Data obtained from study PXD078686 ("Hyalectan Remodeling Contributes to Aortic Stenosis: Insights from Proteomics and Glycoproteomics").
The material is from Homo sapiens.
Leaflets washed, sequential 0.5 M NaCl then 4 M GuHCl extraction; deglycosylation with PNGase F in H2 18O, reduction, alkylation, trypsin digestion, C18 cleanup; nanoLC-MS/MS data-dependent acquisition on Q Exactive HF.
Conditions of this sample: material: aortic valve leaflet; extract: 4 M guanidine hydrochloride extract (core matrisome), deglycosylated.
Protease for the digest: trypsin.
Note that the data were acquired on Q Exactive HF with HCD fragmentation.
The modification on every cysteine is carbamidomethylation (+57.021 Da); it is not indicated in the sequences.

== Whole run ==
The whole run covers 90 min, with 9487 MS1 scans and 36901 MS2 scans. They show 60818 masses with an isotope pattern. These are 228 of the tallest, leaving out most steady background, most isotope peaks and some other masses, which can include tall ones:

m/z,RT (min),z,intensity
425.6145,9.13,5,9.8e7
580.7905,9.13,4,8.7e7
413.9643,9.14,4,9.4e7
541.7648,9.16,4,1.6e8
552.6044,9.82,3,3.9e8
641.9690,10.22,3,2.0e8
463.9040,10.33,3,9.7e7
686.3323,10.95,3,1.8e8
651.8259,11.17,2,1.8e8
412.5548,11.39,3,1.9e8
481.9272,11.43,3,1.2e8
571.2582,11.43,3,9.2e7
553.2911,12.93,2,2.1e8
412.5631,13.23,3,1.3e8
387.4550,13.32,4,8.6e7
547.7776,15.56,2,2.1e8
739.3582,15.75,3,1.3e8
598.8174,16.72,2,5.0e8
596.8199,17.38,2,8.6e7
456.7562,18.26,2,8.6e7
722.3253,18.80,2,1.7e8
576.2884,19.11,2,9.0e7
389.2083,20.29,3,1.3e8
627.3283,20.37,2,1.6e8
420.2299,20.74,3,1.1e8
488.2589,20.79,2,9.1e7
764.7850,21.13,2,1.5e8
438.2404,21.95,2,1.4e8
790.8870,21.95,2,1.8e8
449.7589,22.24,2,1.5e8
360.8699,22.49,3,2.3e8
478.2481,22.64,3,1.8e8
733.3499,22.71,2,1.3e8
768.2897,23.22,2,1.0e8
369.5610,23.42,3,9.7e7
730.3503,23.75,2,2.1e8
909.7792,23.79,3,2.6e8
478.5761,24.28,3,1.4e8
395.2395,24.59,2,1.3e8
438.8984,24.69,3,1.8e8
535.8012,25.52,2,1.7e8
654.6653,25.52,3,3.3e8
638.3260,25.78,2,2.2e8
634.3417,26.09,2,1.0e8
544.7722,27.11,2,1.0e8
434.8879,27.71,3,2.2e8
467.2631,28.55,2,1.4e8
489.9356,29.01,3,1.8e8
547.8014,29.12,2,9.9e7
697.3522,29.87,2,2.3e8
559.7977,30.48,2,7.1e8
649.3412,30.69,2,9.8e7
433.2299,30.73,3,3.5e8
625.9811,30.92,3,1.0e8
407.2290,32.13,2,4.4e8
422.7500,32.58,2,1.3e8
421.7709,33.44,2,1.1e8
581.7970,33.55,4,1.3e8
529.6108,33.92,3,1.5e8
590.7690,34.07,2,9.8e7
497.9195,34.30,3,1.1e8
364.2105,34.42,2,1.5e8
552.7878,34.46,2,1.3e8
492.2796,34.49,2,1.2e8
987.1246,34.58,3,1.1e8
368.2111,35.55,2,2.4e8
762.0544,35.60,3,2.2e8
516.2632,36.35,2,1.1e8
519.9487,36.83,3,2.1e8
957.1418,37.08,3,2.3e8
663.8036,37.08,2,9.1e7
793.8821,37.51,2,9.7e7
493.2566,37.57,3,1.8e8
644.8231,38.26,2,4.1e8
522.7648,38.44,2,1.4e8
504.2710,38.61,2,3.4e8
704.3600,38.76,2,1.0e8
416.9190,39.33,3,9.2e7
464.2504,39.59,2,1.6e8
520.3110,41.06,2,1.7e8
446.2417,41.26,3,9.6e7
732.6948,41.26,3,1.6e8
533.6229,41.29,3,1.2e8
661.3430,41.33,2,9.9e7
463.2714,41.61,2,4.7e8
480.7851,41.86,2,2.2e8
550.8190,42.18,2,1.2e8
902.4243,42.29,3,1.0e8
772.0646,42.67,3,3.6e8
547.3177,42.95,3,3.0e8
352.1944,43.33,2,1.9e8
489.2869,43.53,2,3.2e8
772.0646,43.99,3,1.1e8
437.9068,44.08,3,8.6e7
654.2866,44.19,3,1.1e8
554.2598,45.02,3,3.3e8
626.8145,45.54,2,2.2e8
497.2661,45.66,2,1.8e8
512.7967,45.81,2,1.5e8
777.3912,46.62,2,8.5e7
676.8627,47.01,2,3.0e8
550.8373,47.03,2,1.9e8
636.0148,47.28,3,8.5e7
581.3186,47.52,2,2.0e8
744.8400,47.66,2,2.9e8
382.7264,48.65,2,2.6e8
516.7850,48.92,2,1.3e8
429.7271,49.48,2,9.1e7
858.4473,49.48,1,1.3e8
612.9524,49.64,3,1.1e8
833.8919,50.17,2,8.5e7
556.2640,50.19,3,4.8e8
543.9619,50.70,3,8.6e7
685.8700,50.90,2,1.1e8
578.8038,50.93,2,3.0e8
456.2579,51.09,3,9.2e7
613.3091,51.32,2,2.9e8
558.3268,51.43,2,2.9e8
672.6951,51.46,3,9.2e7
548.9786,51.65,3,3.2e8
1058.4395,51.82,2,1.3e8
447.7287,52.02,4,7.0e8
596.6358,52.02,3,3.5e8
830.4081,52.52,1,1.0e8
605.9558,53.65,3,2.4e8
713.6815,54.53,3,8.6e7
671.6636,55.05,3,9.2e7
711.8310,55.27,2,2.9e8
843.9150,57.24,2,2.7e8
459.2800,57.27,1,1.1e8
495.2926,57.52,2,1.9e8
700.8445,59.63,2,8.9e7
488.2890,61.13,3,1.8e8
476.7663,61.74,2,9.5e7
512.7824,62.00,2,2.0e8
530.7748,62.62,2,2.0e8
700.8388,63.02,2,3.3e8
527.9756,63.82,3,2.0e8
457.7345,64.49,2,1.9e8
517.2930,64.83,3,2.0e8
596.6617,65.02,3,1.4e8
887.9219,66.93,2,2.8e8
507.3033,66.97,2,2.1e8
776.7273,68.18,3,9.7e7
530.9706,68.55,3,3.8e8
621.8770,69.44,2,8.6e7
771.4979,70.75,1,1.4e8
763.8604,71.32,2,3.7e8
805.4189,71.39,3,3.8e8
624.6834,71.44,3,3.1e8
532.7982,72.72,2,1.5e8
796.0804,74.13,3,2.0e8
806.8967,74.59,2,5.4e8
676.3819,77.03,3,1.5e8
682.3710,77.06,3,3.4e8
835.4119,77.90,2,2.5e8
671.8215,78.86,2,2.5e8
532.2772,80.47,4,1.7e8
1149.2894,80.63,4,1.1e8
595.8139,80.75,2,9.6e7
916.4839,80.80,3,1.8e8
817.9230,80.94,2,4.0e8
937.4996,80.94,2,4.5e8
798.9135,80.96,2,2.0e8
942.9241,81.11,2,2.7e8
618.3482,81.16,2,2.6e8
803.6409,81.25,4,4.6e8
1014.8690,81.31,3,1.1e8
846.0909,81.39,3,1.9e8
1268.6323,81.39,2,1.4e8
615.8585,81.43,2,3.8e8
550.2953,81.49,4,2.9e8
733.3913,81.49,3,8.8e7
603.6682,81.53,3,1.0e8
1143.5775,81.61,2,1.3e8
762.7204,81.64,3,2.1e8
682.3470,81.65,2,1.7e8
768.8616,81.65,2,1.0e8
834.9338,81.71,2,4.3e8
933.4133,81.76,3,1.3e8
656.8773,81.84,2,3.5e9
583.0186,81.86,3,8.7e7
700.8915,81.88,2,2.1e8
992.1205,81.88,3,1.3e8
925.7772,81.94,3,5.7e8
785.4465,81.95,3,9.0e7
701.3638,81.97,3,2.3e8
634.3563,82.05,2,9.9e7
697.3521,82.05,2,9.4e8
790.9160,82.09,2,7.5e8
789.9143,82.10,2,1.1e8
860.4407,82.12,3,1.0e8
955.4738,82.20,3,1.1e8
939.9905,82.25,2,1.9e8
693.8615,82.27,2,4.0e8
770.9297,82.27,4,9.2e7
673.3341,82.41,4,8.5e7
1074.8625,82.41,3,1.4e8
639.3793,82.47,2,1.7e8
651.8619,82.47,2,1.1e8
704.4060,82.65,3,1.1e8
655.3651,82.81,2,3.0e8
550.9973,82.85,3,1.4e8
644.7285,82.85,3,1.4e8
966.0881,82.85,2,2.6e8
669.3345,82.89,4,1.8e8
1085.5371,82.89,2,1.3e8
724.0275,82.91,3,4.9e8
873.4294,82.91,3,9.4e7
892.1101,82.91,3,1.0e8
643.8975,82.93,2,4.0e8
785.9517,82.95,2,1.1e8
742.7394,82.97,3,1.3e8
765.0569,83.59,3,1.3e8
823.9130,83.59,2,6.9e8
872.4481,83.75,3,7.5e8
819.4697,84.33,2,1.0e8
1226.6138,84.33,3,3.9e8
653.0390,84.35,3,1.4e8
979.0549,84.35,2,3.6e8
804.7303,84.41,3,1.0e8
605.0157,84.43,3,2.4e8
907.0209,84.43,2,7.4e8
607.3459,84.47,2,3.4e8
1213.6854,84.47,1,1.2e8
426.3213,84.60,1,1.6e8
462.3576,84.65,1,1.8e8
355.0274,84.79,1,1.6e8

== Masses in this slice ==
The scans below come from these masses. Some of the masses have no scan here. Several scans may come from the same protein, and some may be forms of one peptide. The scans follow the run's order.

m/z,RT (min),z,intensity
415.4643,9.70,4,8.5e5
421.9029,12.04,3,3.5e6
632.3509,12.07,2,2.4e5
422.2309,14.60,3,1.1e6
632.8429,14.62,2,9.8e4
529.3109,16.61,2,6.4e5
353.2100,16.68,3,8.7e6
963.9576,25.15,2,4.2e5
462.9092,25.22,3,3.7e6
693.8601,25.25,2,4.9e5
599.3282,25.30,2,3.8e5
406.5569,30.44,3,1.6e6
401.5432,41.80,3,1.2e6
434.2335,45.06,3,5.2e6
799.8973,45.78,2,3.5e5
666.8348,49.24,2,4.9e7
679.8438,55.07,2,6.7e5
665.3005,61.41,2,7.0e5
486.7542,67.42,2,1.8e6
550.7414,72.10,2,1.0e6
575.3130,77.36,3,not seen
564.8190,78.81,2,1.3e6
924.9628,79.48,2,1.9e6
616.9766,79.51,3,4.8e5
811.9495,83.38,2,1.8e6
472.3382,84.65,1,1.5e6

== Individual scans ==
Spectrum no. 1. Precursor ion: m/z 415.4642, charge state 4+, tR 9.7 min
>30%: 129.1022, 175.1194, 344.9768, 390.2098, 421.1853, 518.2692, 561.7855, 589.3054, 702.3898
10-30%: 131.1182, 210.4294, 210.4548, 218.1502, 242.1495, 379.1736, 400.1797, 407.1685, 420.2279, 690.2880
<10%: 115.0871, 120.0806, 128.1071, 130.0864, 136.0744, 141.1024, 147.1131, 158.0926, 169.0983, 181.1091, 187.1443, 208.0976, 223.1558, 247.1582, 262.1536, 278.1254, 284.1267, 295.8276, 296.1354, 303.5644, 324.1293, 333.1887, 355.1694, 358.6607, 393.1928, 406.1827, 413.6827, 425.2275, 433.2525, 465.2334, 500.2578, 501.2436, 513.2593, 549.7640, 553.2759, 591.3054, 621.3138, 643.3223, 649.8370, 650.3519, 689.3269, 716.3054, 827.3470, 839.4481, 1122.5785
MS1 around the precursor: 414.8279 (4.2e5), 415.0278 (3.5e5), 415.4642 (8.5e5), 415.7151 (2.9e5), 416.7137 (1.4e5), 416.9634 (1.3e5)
Matched peaks: 175.1194: y1 +R | 262.1536: y2 +S | 333.1887: y3 +A | 390.2098: y4 +G | 518.2692: y5 +Q | 589.3054: y6 +A | 702.3898: y7 +L | 839.4481: y8 +H | 420.2279: y8++ | 513.2593: y10++ +GE | 561.7855: y11++ +P | 242.1495: b2 +LQ | 158.0926: y1-NH3 | 500.2578: y5-H2O | 501.2436: y5-NH3 | 553.2759: y11-NH3++ | 621.3138: y12-H2O++ | 278.1254: int(SAH-H2O) | 284.1267: int(PGE) | 296.1354: int(SAH) | 324.1293: int(GEH) | 421.1853: int(HPGE)
Match: LQSAHPGEHLAQGASR 99%
Source protein: Macrophage receptor MARCO (MARCO, Q9UEW3)

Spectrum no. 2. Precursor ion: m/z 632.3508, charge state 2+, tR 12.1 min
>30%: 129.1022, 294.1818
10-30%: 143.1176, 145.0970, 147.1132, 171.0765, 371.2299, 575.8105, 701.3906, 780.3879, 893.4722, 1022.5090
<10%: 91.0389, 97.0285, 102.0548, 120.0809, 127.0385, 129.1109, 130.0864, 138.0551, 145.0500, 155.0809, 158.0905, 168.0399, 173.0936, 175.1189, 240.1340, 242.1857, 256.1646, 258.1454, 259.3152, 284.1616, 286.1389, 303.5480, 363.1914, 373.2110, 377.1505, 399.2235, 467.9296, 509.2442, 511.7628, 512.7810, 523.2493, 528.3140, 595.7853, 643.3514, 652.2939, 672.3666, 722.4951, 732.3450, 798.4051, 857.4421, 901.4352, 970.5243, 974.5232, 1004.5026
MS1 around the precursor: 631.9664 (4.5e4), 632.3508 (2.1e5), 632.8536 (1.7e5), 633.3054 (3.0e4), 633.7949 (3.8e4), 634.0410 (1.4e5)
Matched peaks: 147.1132: y1 +K | 294.1818: y2 +F | 523.2493: y4 +ND | 652.2939: y5 +E | 780.3879: y6 +K | 893.4722: y7 +I | 1022.5090: y8 +E | 511.7628: y8++ | 575.8105: y9++ +K | 242.1857: b2 +IK | 371.2299: b3 +E | 970.5243: b8 | 129.1022: y1-H2O | 130.0864: y1-NH3 | 1004.5026: y8-H2O | 102.0548: imm. E | 120.0809: imm. F
Match: IKEIKENDFK 99%
Source protein: Asporin (ASPN, Q9BXN1)

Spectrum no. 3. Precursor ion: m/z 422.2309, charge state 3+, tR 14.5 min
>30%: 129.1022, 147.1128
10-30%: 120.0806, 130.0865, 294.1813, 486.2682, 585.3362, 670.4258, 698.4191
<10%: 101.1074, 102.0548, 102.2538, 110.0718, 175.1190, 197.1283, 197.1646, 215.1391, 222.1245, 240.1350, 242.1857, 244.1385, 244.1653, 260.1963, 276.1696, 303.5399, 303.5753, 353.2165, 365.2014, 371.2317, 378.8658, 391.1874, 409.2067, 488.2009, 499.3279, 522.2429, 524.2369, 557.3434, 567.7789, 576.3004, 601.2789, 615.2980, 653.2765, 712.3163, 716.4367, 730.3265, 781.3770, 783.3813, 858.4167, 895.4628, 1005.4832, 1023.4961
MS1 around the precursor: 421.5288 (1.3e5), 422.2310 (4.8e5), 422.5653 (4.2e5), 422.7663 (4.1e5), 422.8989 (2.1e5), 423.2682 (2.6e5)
Compared with scan 2, the neutral mass is about 0.98 Da heavier. Recurring here: scan 2's b2, b3, y1 and y2. Moved by the same mass, divided by the ion's charge: that scan's y4 to 524.2369, y5 to 653.2765, y6 to 781.3770, y8 to 1023.4961, y9++ to 576.3004.
Matched peaks: 147.1128: y1 +K | 294.1813: y2 +F | 409.2067: y3 +D | 524.2369: y4 +N(+0.98) | 653.2765: y5 +E | 781.3770: y6 +K | 391.1874: y6++ | 1023.4961: y8 +EI | 576.3004: y9++ +K | 242.1857: b2 +IK | 371.2317: b3 +E | 129.1022: y1-H2O | 130.0865: y1-NH3 | 276.1696: y2-H2O | 1005.4832: y8-H2O | 567.7789: y9-NH3++ | 353.2165: b3-H2O | 488.2009: int(KEN(+0.98)D) | 101.1074: imm. K | 102.0548: imm. E | 120.0806: imm. F
Match: IKEIKEN(+0.98)DFK 99%
Source protein: Asporin (ASPN, Q9BXN1)

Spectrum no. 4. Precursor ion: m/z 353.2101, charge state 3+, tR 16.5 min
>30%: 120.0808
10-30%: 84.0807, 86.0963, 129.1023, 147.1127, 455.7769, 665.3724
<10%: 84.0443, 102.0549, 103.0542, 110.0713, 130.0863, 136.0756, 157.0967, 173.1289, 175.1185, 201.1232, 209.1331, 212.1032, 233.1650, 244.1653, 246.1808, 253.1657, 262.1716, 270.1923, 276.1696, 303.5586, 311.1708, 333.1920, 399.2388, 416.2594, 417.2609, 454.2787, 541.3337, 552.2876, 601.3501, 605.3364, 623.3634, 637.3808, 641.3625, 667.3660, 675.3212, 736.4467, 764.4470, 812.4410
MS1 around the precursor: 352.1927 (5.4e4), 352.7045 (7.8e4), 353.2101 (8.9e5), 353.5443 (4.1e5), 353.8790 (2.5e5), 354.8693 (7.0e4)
Matched peaks: 147.1127: y1 +K | 246.1808: y2 +V | 641.3625: y6 | 399.2388: y7++ +R | 455.7769: y8++ +L | 417.2609: b3 +FLR | 209.1331: b3++ | 601.3501: b5 +PS | 812.4410: b7 +PN | 129.1023: y1-H2O | 130.0863: y1-NH3 | 233.1650: a2 | 212.1032: int(PN) | 270.1923: int(LR) | 311.1708: int(PNV) | 454.2787: int(LRPS) | 84.0807: imm. K-NH3 | 86.0963: imm. L/I | 120.0808: imm. F
Match: FLRPSPNVK 99%
Source protein: Target of Nesh-SH3 (ABI3BP, Q7Z7G0)

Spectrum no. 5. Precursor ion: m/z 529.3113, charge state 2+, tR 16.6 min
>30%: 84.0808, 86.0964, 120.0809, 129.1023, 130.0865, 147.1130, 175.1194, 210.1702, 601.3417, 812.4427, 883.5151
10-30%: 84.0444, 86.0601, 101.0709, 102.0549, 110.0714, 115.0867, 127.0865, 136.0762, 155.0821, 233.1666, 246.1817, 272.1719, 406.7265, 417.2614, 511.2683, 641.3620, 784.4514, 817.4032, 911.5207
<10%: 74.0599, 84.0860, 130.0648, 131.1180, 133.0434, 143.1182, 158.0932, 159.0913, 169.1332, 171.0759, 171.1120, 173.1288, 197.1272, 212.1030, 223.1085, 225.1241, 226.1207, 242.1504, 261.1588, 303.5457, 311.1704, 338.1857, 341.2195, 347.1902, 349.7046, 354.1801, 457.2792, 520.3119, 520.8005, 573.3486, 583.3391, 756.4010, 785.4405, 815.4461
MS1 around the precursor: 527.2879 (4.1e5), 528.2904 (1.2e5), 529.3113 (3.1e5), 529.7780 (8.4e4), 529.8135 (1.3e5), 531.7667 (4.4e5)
Same neutral mass as scan 4, in a different charge state and at about the same time. Recurring here: that scan's b3, b5, b7, y1, y2 and y6.
Matched peaks: 147.1130: y1 +K | 246.1817: y2 +V | 457.2792: y4 +PN | 641.3620: y6 +PS | 261.1588: b2 +FL | 417.2614: b3 +R | 601.3417: b5 +PS | 349.7046: b6++ +P | 812.4427: b7 +N | 406.7265: b7++ | 911.5207: b8 +V | 129.1023: y1-H2O | 130.0865: y1-NH3 | 583.3391: b5-H2O | 233.1666: a2 | 573.3486: a5 | 784.4514: a7 | 883.5151: a8 | 520.3119: p-H2O++ | 520.8005: p-NH3++ | 212.1030: int(PN) | 311.1704: int(PNV) | 84.0808: imm. K-NH3 | 86.0964: imm. L/I | 120.0809: imm. F
Match: FLRPSPNVK 99%
Source protein: Target of Nesh-SH3 (ABI3BP, Q7Z7G0)

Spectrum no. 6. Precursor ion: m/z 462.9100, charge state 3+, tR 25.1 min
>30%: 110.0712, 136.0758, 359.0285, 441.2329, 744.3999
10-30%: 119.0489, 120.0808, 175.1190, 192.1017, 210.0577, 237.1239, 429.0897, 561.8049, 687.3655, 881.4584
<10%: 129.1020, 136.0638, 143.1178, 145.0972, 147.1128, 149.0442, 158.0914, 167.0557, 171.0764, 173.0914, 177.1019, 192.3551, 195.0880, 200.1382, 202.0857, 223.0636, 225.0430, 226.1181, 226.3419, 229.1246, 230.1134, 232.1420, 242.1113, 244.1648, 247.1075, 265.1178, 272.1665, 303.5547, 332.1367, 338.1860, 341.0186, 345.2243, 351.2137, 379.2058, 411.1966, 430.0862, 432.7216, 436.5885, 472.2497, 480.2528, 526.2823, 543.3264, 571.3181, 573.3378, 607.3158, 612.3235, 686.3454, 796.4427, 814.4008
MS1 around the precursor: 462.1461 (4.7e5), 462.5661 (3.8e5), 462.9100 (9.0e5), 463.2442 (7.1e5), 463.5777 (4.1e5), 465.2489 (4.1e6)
Matched peaks: 175.1190: y1 +R | 232.1420: y2 +G | 345.2243: y3 +L | 573.3378: y5 +EV | 744.3999: y7 +GN | 881.4584: y8 +H | 441.2329: y8++ | 526.2823: y10++ +GI | 561.8049: y11++ +A | 612.3235: y12++ +T | 265.1178: b2 +YT | 158.0914: y1-NH3 | 432.7216: y8-NH3++ | 247.1075: b2-H2O | 237.1239: a2 | 145.0972: int(TA-CO) | 173.0914: int(TA) | 195.0880: int(HG) | 230.1134: int(TAG) | 379.2058: int(AGIH) | 110.0712: imm. H | 136.0758: imm. Y
Match: YTAGIHGNEVLGR 99%
Source protein: Adipocyte enhancer-binding protein 1 (AEBP1, Q8IUX7)

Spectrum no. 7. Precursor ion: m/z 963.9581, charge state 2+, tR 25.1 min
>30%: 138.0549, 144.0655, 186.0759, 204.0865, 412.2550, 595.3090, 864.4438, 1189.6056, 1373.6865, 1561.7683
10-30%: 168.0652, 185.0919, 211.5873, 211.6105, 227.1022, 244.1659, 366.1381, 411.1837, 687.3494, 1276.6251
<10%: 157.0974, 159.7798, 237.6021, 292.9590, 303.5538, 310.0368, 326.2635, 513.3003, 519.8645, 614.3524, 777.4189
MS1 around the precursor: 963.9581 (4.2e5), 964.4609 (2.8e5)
Matched peaks: 244.1659: y2 +PK | 412.2550: y4 +PA | 513.3003: y5 +T | 614.3524: y6 +T | 777.4189: y7 +Y | 864.4438: y8 +S | 1189.6056: y11 +PEV | 595.3090: y11++ | 1276.6251: y12 +S | 1373.6865: y13 +P | 687.3494: y13++ | 138.0549: ox HexNAc fragment | 144.0655: ox HexNAc fragment | 168.0652: ox HexNAc-2H2O | 186.0759: ox HexNAc-H2O | 204.0865: ox HexNAc | 366.1381: ox HexHexNAc | 1561.7683: Y0 | 157.0974: int(SP-CO) | 185.0919: int(SP) | 227.1022: int(PE) | 411.1837: int(PSPE)
Match: TSPSPEVSYTTPAPK and O-linked sugar of composition HexNAc1Hex1 (+365.132 Da), position not fixed by the fragments 90%
Source protein: Target of Nesh-SH3 (ABI3BP, Q7Z7G0)

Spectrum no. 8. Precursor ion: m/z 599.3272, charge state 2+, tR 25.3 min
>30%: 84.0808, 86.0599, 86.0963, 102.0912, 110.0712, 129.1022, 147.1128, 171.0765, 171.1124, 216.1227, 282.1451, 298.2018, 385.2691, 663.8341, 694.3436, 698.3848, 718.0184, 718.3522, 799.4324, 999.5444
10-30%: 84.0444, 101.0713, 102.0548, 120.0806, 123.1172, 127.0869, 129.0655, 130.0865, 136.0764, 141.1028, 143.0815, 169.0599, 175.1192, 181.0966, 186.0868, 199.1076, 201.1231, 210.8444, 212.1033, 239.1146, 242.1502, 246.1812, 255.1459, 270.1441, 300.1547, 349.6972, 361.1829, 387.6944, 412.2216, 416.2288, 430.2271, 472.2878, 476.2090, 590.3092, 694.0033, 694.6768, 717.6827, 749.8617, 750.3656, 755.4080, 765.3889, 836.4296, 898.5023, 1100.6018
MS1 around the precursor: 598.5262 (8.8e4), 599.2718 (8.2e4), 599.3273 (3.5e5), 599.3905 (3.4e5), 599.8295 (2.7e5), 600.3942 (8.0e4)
Matched peaks: 175.1192: y1 +R | 472.2878: y4 +TVP | 698.3848: y6 +PE | 349.6972: y6++ | 799.4324: y7 +T | 898.5023: y8 +V | 999.5444: y9 +T | 1100.6018: y10 +T | 199.1076: b2 +PT | 300.1547: b3 +T | 255.1459: y2-NH3 | 181.0966: b2-H2O | 282.1451: b3-H2O | 171.1124: a2 | 84.0444: imm. E-H2O | 102.0548: imm. E
Match: PTTVTPETVPR 99%
Source protein: Target of Nesh-SH3 (ABI3BP, Q7Z7G0)

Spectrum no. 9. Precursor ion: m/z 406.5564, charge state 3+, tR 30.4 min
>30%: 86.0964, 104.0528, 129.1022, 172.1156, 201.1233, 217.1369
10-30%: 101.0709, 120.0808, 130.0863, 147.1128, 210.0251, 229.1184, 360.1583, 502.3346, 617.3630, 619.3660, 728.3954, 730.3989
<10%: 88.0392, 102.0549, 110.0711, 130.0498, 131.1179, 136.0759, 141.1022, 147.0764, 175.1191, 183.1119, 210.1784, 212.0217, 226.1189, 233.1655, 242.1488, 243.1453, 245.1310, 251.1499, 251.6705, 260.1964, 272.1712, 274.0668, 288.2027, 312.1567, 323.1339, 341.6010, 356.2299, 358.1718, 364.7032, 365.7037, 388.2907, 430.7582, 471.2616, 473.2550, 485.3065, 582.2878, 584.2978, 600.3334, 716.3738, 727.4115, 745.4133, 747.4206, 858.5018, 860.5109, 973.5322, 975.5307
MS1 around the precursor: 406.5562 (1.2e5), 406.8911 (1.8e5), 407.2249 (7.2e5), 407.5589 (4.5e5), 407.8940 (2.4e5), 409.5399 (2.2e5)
Matched peaks: 147.1128: y1 +K | 260.1964: y2 +I | 388.2907: y3 +K | 502.3346: y4 +N | 251.6705: y4++ | 617.3630: y5 +N(+0.98) | 745.4133: y6 +Q | 858.5018: y7 +L | 973.5322: y8 +D | 245.1310: b2 +ML | 360.1583: b3 +D | 129.1022: y1-H2O | 130.0863: y1-NH3 | 485.3065: y4-NH3 | 600.3334: y5-NH3 | 728.3954: y6-NH3 | 364.7032: y6-NH3++ | 217.1369: a2 | 201.1233: int(LD-CO) | 229.1184: int(LD) | 242.1488: int(LQ) | 243.1453: int(NK) | 356.2299: int(NKI) | 358.1718: int(N(+0.98)NK) | 86.0964: imm. L/I | 88.0392: imm. D | 101.0709: imm. Q | 104.0528: imm. M
Match: MLDLQN(+0.98)NKIK 99%
Source protein: Asporin (ASPN, Q9BXN1)

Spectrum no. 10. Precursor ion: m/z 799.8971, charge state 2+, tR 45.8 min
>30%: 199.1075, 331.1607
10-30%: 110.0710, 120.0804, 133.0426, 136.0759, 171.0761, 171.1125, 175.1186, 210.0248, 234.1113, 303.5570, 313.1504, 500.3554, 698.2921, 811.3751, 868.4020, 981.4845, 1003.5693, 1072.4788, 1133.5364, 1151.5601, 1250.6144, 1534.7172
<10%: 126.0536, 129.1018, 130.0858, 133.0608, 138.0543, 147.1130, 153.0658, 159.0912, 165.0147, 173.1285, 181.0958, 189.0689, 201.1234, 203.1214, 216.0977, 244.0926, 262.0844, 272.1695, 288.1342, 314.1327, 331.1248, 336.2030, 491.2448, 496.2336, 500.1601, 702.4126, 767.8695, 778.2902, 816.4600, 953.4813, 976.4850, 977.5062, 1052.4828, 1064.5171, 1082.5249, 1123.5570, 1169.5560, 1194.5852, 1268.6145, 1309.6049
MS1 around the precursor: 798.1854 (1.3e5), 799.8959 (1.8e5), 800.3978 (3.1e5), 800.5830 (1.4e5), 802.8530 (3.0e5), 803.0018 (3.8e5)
Matched peaks: 133.0608: y1 +N | 234.1113: y2 +T | 331.1607: y3 +P | 336.2030: b3 +VVH | 496.2336: b4 +C | 698.2921: b6 +SD | 811.3751: b7 +L | 868.4020: b8 +G | 981.4845: b9 +L | 491.2448: b9++ | 1082.5249: b10 +T | 1169.5560: b11 +S | 1268.6145: b12 +V | 216.0977: y2-H2O | 313.1504: y3-H2O | 314.1327: y3-NH3 | 1064.5171: b10-H2O | 1151.5601: b11-H2O | 1250.6144: b12-H2O | 953.4813: a9 | 171.1125: int(LG) | 181.0958: int(PT-H2O) | 199.1075: int(PT) | 110.0710: imm. H | 133.0426: imm. C(cam)
Match: VVHCSDLGLTSVPTN 99%
Source protein: Asporin (ASPN, Q9BXN1)

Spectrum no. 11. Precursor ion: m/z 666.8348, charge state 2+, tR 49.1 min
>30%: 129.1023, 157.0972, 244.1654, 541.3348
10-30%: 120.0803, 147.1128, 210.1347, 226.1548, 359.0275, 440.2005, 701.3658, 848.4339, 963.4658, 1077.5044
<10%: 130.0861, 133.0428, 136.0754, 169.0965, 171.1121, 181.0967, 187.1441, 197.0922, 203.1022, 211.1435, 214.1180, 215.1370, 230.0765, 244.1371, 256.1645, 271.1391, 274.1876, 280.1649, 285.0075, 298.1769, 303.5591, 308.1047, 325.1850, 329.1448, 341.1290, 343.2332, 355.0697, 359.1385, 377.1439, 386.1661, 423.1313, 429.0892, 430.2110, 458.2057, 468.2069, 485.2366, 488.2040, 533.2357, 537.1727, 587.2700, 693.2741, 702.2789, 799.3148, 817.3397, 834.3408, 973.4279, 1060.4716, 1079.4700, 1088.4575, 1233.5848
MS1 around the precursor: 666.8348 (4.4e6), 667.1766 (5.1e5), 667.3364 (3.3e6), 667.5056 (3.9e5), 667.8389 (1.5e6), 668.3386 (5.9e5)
Matched peaks: 147.1128: y1 +K | 244.1654: y2 +P | 343.2332: y3 +V | 541.3348: y5 +PT | 701.3658: y6 +C | 848.4339: y7 +F | 963.4658: y8 +D | 1077.5044: y9 +N | 1233.5848: y11 +GV | 157.0972: b2 +VG | 256.1645: b3 +V | 485.2366: b5 +ND | 130.0861: y1-NH3 | 226.1548: y2-H2O | 1060.4716: y9-NH3 | 468.2069: b5-NH3 | 129.1023: a2 | 214.1180: int(VN) | 230.0765: int(ND) | 271.1391: int(GVN) | 280.1649: int(PTV-H2O) | 298.1769: int(PTV) | 308.1047: int(FC) | 329.1448: int(VND) | 341.1290: int(CPT-H2O) | 359.1385: int(CPT) | 377.1439: int(NDF) | 386.1661: int(GVND) | 423.1313: int(DFC) | 458.2057: int(CPTV) | 537.1727: int(NDFC) | 120.0803: imm. F | 133.0428: imm. C(cam)
Match: VGVNDFCPTVPK 99%
Source protein: Asporin (ASPN, Q9BXN1)

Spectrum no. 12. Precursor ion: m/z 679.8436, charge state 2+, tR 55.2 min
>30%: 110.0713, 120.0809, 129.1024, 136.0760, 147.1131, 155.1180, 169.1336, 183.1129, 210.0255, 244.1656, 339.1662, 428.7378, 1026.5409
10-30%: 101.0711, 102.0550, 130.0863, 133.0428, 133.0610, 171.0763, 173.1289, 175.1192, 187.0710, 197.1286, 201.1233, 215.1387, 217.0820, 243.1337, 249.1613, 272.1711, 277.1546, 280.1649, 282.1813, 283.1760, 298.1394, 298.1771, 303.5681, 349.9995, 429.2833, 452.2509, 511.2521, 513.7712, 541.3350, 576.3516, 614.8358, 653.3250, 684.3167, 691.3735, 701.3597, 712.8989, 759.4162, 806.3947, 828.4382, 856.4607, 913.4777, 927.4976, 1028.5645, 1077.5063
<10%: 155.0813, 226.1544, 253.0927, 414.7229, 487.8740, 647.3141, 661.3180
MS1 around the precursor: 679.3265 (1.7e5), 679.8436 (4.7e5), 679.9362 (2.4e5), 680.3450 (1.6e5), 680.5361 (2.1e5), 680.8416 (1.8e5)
Compared with scan 11, this peptide measures about 26.02 Da heavier. Recurring here: that scan's y1, y2, y5, y6 and y9. Moved by the same mass: that scan's b2 to 183.1129, b3 to 282.1813, b5 to 511.2521.
Matched peaks: 147.1131: y1 +K | 244.1656: y2 +P | 541.3350: y5 +PTV | 701.3597: y6 +C | 1077.5063: y9 +NDF | 183.1129: b2 +(+26.02)-VG | 282.1813: b3 +V | 511.2521: b5 +ND | 129.1024: y1-H2O | 130.0863: y1-NH3 | 226.1544: y2-H2O | 155.1180: a2 | 280.1649: int(PTV-H2O) | 298.1771: int(PTV) | 120.0809: imm. F | 133.0428: imm. C(cam)
Match: (+26.02)-VGVNDFCPTVPK 90%
Source protein: Asporin (ASPN, Q9BXN1)

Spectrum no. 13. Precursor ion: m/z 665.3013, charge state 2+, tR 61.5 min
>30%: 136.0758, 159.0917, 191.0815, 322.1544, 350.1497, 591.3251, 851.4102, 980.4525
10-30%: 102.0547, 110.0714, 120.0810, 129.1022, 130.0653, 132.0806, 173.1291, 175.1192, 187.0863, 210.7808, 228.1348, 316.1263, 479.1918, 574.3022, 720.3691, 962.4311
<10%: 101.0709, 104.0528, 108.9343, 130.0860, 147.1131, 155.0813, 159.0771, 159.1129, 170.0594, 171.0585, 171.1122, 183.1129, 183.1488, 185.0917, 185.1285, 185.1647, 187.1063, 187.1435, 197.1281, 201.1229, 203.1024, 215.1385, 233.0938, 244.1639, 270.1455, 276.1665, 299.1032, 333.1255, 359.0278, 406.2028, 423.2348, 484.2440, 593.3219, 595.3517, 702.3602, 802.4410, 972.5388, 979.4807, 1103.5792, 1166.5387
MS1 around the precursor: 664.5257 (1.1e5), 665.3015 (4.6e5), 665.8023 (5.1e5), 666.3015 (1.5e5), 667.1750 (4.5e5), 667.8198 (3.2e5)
Matched peaks: 175.1192: y1 +R | 423.2348: y3 +TF | 591.3251: y5 +PA | 720.3691: y6 +Q(+0.98) | 851.4102: y7 +M | 980.4525: y8 +E | 1166.5387: y9 +W | 350.1497: b2 +YW | 479.1918: b3 +E | 574.3022: y5-NH3 | 702.3602: y6-H2O | 322.1544: a2 | 270.1455: int(PAT) | 102.0547: imm. E | 104.0528: imm. M | 120.0810: imm. F | 136.0758: imm. Y | 159.0917: imm. W
Match: YWEMQ(+0.98)PATFR 99%
Source protein: Asporin (ASPN, Q9BXN1)

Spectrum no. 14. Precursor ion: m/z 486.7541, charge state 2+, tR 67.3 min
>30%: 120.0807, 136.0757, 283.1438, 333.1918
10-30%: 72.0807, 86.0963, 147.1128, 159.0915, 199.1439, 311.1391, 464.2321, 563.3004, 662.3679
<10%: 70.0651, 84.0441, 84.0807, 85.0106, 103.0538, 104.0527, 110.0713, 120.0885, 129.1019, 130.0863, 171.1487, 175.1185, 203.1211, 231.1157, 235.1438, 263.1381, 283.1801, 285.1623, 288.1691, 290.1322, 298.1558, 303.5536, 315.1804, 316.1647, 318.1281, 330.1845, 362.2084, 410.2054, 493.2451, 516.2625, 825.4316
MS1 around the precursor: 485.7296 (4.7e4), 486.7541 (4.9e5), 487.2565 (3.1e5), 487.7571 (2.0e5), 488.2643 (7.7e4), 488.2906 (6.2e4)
Matched peaks: 147.1128: y1 +K | 333.1918: y2 +W | 464.2321: y3 +M | 563.3004: y4 +V | 662.3679: y5 +V | 825.4316: y6 +Y | 311.1391: b2 +FY | 410.2054: b3 +V | 129.1019: y1-H2O | 130.0863: y1-NH3 | 315.1804: y2-H2O | 316.1647: y2-NH3 | 283.1438: a2 | 171.1487: int(VV-CO) | 199.1439: int(VV) | 203.1211: int(VM-CO) | 231.1157: int(VM) | 235.1438: int(YV-CO) | 263.1381: int(YV) | 290.1322: int(MW-CO) | 318.1281: int(MW) | 330.1845: int(VVM) | 362.2084: int(YVV) | 493.2451: int(YVVM) | 516.2625: int(VVMW) | 72.0807: imm. V | 84.0807: imm. K-NH3 | 104.0527: imm. M | 120.0807: imm. F | 136.0757: imm. Y | 159.0915: imm. W
Match: FYVVMWK 99%
Source protein: Thrombospondin-1 (THBS1, P07996) (or a close relative)

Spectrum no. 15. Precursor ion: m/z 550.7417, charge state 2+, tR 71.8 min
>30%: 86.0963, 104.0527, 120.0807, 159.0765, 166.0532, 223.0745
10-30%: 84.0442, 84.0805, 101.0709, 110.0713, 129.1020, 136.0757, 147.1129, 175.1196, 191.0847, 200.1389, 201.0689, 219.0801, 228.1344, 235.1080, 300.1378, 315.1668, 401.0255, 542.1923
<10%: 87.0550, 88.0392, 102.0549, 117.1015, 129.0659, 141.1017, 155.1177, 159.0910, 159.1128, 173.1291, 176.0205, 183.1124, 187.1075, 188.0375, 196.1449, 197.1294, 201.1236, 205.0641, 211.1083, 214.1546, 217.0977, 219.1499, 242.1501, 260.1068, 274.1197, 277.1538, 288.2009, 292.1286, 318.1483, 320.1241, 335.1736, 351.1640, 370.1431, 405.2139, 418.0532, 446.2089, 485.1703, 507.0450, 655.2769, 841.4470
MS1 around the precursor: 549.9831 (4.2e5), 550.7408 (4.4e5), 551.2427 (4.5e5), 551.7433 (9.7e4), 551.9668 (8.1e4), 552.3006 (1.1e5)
Matched peaks: 166.0532: y1 +M(+15.99) | 223.0745: y2 +G | 370.1431: y3 +F | 485.1703: y4 +N(+0.98) | 542.1923: y5 +G | 655.2769: y6 +L | 219.0801: b2 +MS | 318.1483: b3 +V | 446.2089: b4 +Q | 102.0549: y1-CH4SO | 159.0765: y2-CH4SO | 205.0641: y2-H2O | 201.0689: b2-H2O | 300.1378: b3-H2O | 191.0847: a2 | 159.1128: int(SV-CO) | 187.1075: int(SV) | 200.1389: int(VQ-CO) | 214.1546: int(QL-CO) | 228.1344: int(VQ) | 242.1501: int(QL) | 315.1668: int(SVQ) | 320.1241: int(GN(+0.98)F) | 84.0442: imm. Q-NH3 | 86.0963: imm. L/I | 101.0709: imm. Q | 104.0527: imm. M | 120.0807: imm. F
Match: MSVQLGN(+0.98)FGM(+15.99) 99%
Source protein: Asporin (ASPN, Q9BXN1)

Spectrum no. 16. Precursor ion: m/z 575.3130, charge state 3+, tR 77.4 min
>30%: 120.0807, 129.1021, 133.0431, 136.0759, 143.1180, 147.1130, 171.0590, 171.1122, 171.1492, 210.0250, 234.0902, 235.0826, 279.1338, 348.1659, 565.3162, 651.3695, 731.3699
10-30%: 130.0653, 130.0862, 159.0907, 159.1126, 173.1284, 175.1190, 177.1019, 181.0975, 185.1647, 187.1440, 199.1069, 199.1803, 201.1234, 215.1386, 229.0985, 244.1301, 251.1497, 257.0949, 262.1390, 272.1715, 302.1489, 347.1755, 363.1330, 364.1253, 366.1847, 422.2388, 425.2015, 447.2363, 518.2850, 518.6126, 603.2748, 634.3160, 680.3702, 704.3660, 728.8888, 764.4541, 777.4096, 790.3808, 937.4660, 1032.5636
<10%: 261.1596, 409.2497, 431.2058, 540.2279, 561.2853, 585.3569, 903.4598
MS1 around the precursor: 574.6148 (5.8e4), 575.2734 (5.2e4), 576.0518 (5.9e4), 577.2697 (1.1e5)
Matched peaks: 147.1130: y1 +K | 262.1390: y2 +N(+0.98) | 425.2015: y3 +Y | 540.2279: y4 +D | 790.3808: y6 +HL | 903.4598: y7 +L | 680.3702: y11++ | 728.8888: y12++ +P | 777.4096: y13++ +P | 518.6126: y13+++ | 171.1122: b2 +GL | 129.1021: y1-H2O | 130.0862: y1-NH3 | 244.1301: y2-H2O | 143.1180: a2 | 651.3695: int(PPTLLE) | 136.0759: imm. Y
Match: GLPPTLLELHLDYN(+0.98)K 99%
Source protein: Asporin (ASPN, Q9BXN1)

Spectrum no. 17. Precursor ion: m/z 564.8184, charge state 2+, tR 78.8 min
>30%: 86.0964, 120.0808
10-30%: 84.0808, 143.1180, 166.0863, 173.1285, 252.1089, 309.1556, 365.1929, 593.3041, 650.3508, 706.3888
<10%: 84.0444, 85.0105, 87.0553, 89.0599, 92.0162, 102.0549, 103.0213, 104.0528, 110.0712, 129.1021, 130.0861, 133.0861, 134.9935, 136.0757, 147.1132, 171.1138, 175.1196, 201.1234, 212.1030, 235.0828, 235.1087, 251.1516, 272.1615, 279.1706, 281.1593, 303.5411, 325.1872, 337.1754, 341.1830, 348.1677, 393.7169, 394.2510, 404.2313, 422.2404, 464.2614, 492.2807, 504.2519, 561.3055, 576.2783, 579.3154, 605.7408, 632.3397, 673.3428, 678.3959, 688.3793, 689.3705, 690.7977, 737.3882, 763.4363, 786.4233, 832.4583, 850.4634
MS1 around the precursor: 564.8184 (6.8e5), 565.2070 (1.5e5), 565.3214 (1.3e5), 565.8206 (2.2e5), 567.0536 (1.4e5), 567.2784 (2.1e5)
Matched peaks: 166.0863: y1 +F | 279.1706: y2 +L | 492.2807: b4 | 579.3154: b5 +S | 650.3508: b6 +A | 763.4363: b7 +I | 850.4634: b8 +S | 561.3055: b5-H2O | 632.3397: b6-H2O | 832.4583: b8-H2O | 173.1285: int(SL-CO) | 201.1234: int(SL) | 272.1615: int(SAI) | 84.0808: imm. K-NH3 | 86.0964: imm. L/I | 120.0808: imm. F | 136.0757: imm. Y
Match: KSLYSAISLF 99%
Source protein: Asporin (ASPN, Q9BXN1)

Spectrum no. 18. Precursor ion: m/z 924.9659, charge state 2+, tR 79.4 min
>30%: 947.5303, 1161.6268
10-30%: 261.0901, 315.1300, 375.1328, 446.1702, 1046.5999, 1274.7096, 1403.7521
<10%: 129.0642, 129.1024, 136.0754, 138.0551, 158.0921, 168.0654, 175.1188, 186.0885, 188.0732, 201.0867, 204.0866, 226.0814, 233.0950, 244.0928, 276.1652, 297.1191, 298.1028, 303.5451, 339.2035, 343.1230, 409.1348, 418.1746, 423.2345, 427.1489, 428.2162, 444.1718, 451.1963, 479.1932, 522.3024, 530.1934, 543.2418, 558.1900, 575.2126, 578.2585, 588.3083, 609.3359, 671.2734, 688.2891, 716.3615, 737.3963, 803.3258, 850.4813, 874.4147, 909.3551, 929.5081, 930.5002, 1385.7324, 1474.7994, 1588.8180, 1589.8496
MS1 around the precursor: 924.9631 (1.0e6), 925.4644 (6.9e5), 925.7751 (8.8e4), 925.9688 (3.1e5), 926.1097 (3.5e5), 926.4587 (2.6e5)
Matched peaks: 175.1188: y1 +R | 276.1652: y2 +T | 423.2345: y3 +F | 522.3024: y4 +V | 609.3359: y5 +S | 737.3963: y6 +Q | 850.4813: y7 +I | 947.5303: y8 +P | 1046.5999: y9 +V | 1161.6268: y10 +D | 1274.7096: y11 +L | 1403.7521: y12 +E | 1474.7994: y13 +A | 1588.8180: y14 +N | 261.0901: b2 +ME | 375.1328: b3 +N | 446.1702: b4 +A | 575.2126: b5 +E | 803.3258: b7 +LD | 158.0921: y1-NH3 | 930.5002: y8-NH3 | 1385.7324: y12-H2O | 558.1900: b5-NH3 | 671.2734: b6-NH3 | 233.0950: a2 | 418.1746: a4 | 186.0885: int(NA) | 201.0867: int(AE) | 226.0814: int(EN-H2O) | 244.0928: int(EN) | 297.1191: int(ENA-H2O) | 315.1300: int(ENA) | 339.2035: int(PIQ) | 428.2162: int(NAEL) | 444.1718: int(ENAE)
Match: MENAELDVPIQSVFTR 99%
Source protein: Thrombospondin-1 (THBS1, P07996)

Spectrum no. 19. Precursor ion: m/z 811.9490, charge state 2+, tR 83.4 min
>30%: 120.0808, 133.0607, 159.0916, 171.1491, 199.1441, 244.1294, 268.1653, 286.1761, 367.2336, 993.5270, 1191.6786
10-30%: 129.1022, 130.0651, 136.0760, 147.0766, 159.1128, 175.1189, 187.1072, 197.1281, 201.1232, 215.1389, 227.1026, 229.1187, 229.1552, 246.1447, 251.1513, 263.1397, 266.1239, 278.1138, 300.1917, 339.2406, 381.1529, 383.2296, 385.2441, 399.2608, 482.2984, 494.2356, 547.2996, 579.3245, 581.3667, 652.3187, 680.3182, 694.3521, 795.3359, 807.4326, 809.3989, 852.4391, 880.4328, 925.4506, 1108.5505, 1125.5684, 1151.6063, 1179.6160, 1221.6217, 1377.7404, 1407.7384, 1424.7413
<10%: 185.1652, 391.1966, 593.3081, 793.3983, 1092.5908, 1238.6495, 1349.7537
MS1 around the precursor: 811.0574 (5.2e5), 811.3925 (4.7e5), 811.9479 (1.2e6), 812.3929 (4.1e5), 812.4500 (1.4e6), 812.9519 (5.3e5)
Matched peaks: 133.0607: y1 +N | 246.1447: y2 +L | 925.4506: y7 | 1125.5684: y9 +TV | 1238.6495: y10 +L | 1424.7413: y12 +SV | 199.1441: b2 +VV | 286.1761: b3 +S | 385.2441: b4 +V | 1191.6786: b11 | 1377.7404: b12 +W | 229.1187: y2-NH3 | 795.3359: y6-NH3 | 1108.5505: y9-NH3 | 1221.6217: y10-NH3 | 268.1653: b3-H2O | 367.2336: b4-H2O | 581.3667: b6-H2O | 171.1491: a2 | 1349.7537: a12 | 159.1128: int(VS-CO) | 187.1072: int(VS) | 197.1281: int(LT-H2O) | 201.1232: int(TV) | 215.1389: int(LT) | 251.1513: int(LH) | 266.1239: int(HQ) | 300.1917: int(SVL) | 381.1529: int(HQD) | 399.2608: int(VSVL) | 494.2356: int(LHQD) | 159.0916: imm. W
Match: VVSVLTVLHQDWLN 99%
Source protein: Immunoglobulin gamma-1 heavy chain (P0DOX5) (or a close relative)

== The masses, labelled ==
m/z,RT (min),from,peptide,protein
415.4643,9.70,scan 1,LQSAHPGEHLAQGASR,MARCO
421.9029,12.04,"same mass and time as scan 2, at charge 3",IKEIKENDFK,ASPN
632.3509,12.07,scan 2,IKEIKENDFK,ASPN
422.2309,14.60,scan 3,IKEIKEN(+0.98)DFK,ASPN
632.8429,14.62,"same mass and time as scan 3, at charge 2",IKEIKEN(+0.98)DFK,ASPN
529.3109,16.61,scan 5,FLRPSPNVK,ABI3BP
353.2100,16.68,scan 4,FLRPSPNVK,ABI3BP
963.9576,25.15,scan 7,"TSPSPEVSYTTPAPK and O-linked sugar of composition HexNAc1Hex1 (+365.132 Da), position not fixed by the fragments",ABI3BP
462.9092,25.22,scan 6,YTAGIHGNEVLGR,AEBP1
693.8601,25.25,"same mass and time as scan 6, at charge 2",YTAGIHGNEVLGR,AEBP1
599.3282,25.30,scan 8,PTTVTPETVPR,ABI3BP
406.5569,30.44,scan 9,MLDLQN(+0.98)NKIK,ASPN
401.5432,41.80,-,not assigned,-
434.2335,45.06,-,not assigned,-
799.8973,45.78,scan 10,VVHCSDLGLTSVPTN,ASPN
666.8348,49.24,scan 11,VGVNDFCPTVPK,ASPN
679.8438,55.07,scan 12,(+26.02)-VGVNDFCPTVPK,ASPN
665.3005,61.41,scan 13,YWEMQ(+0.98)PATFR,ASPN
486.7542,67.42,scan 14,FYVVMWK,THBS1 (or a close relative)
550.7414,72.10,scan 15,MSVQLGN(+0.98)FGM(+15.99),ASPN
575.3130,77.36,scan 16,GLPPTLLELHLDYN(+0.98)K,ASPN
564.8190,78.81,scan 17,KSLYSAISLF,ASPN
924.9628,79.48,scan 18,MENAELDVPIQSVFTR,THBS1
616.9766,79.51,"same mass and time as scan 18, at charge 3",MENAELDVPIQSVFTR,THBS1
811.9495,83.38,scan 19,VVSVLTVLHQDWLN,Immunoglobulin gamma-1 heavy chain (P0DOX5) (or a close relative)
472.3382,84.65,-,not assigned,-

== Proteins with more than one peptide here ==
- Scans 2, 3, 9, 10, 11, 12, 13, 15, 16 and 17: 8 peptides of Asporin (ASPN, Q9BXN1). These scans cover residues 85-99, 106-123, 238-252, 327-338, 341-350, 356-365 and 371-380 of its 380 residues.
- Scans 4, 5, 7 and 8: 3 peptides of Target of Nesh-SH3 (ABI3BP, Q7Z7G0). These scans cover residues 47-55, 327-337 and 564-578 of its 1068 residues.
- Scans 14 and 18: 2 peptides of Thrombospondin-1 (THBS1, P07996). These scans cover residues 174-189 and 1035-1041 of its 1170 residues. 1 of the peptides could also come from a close relative.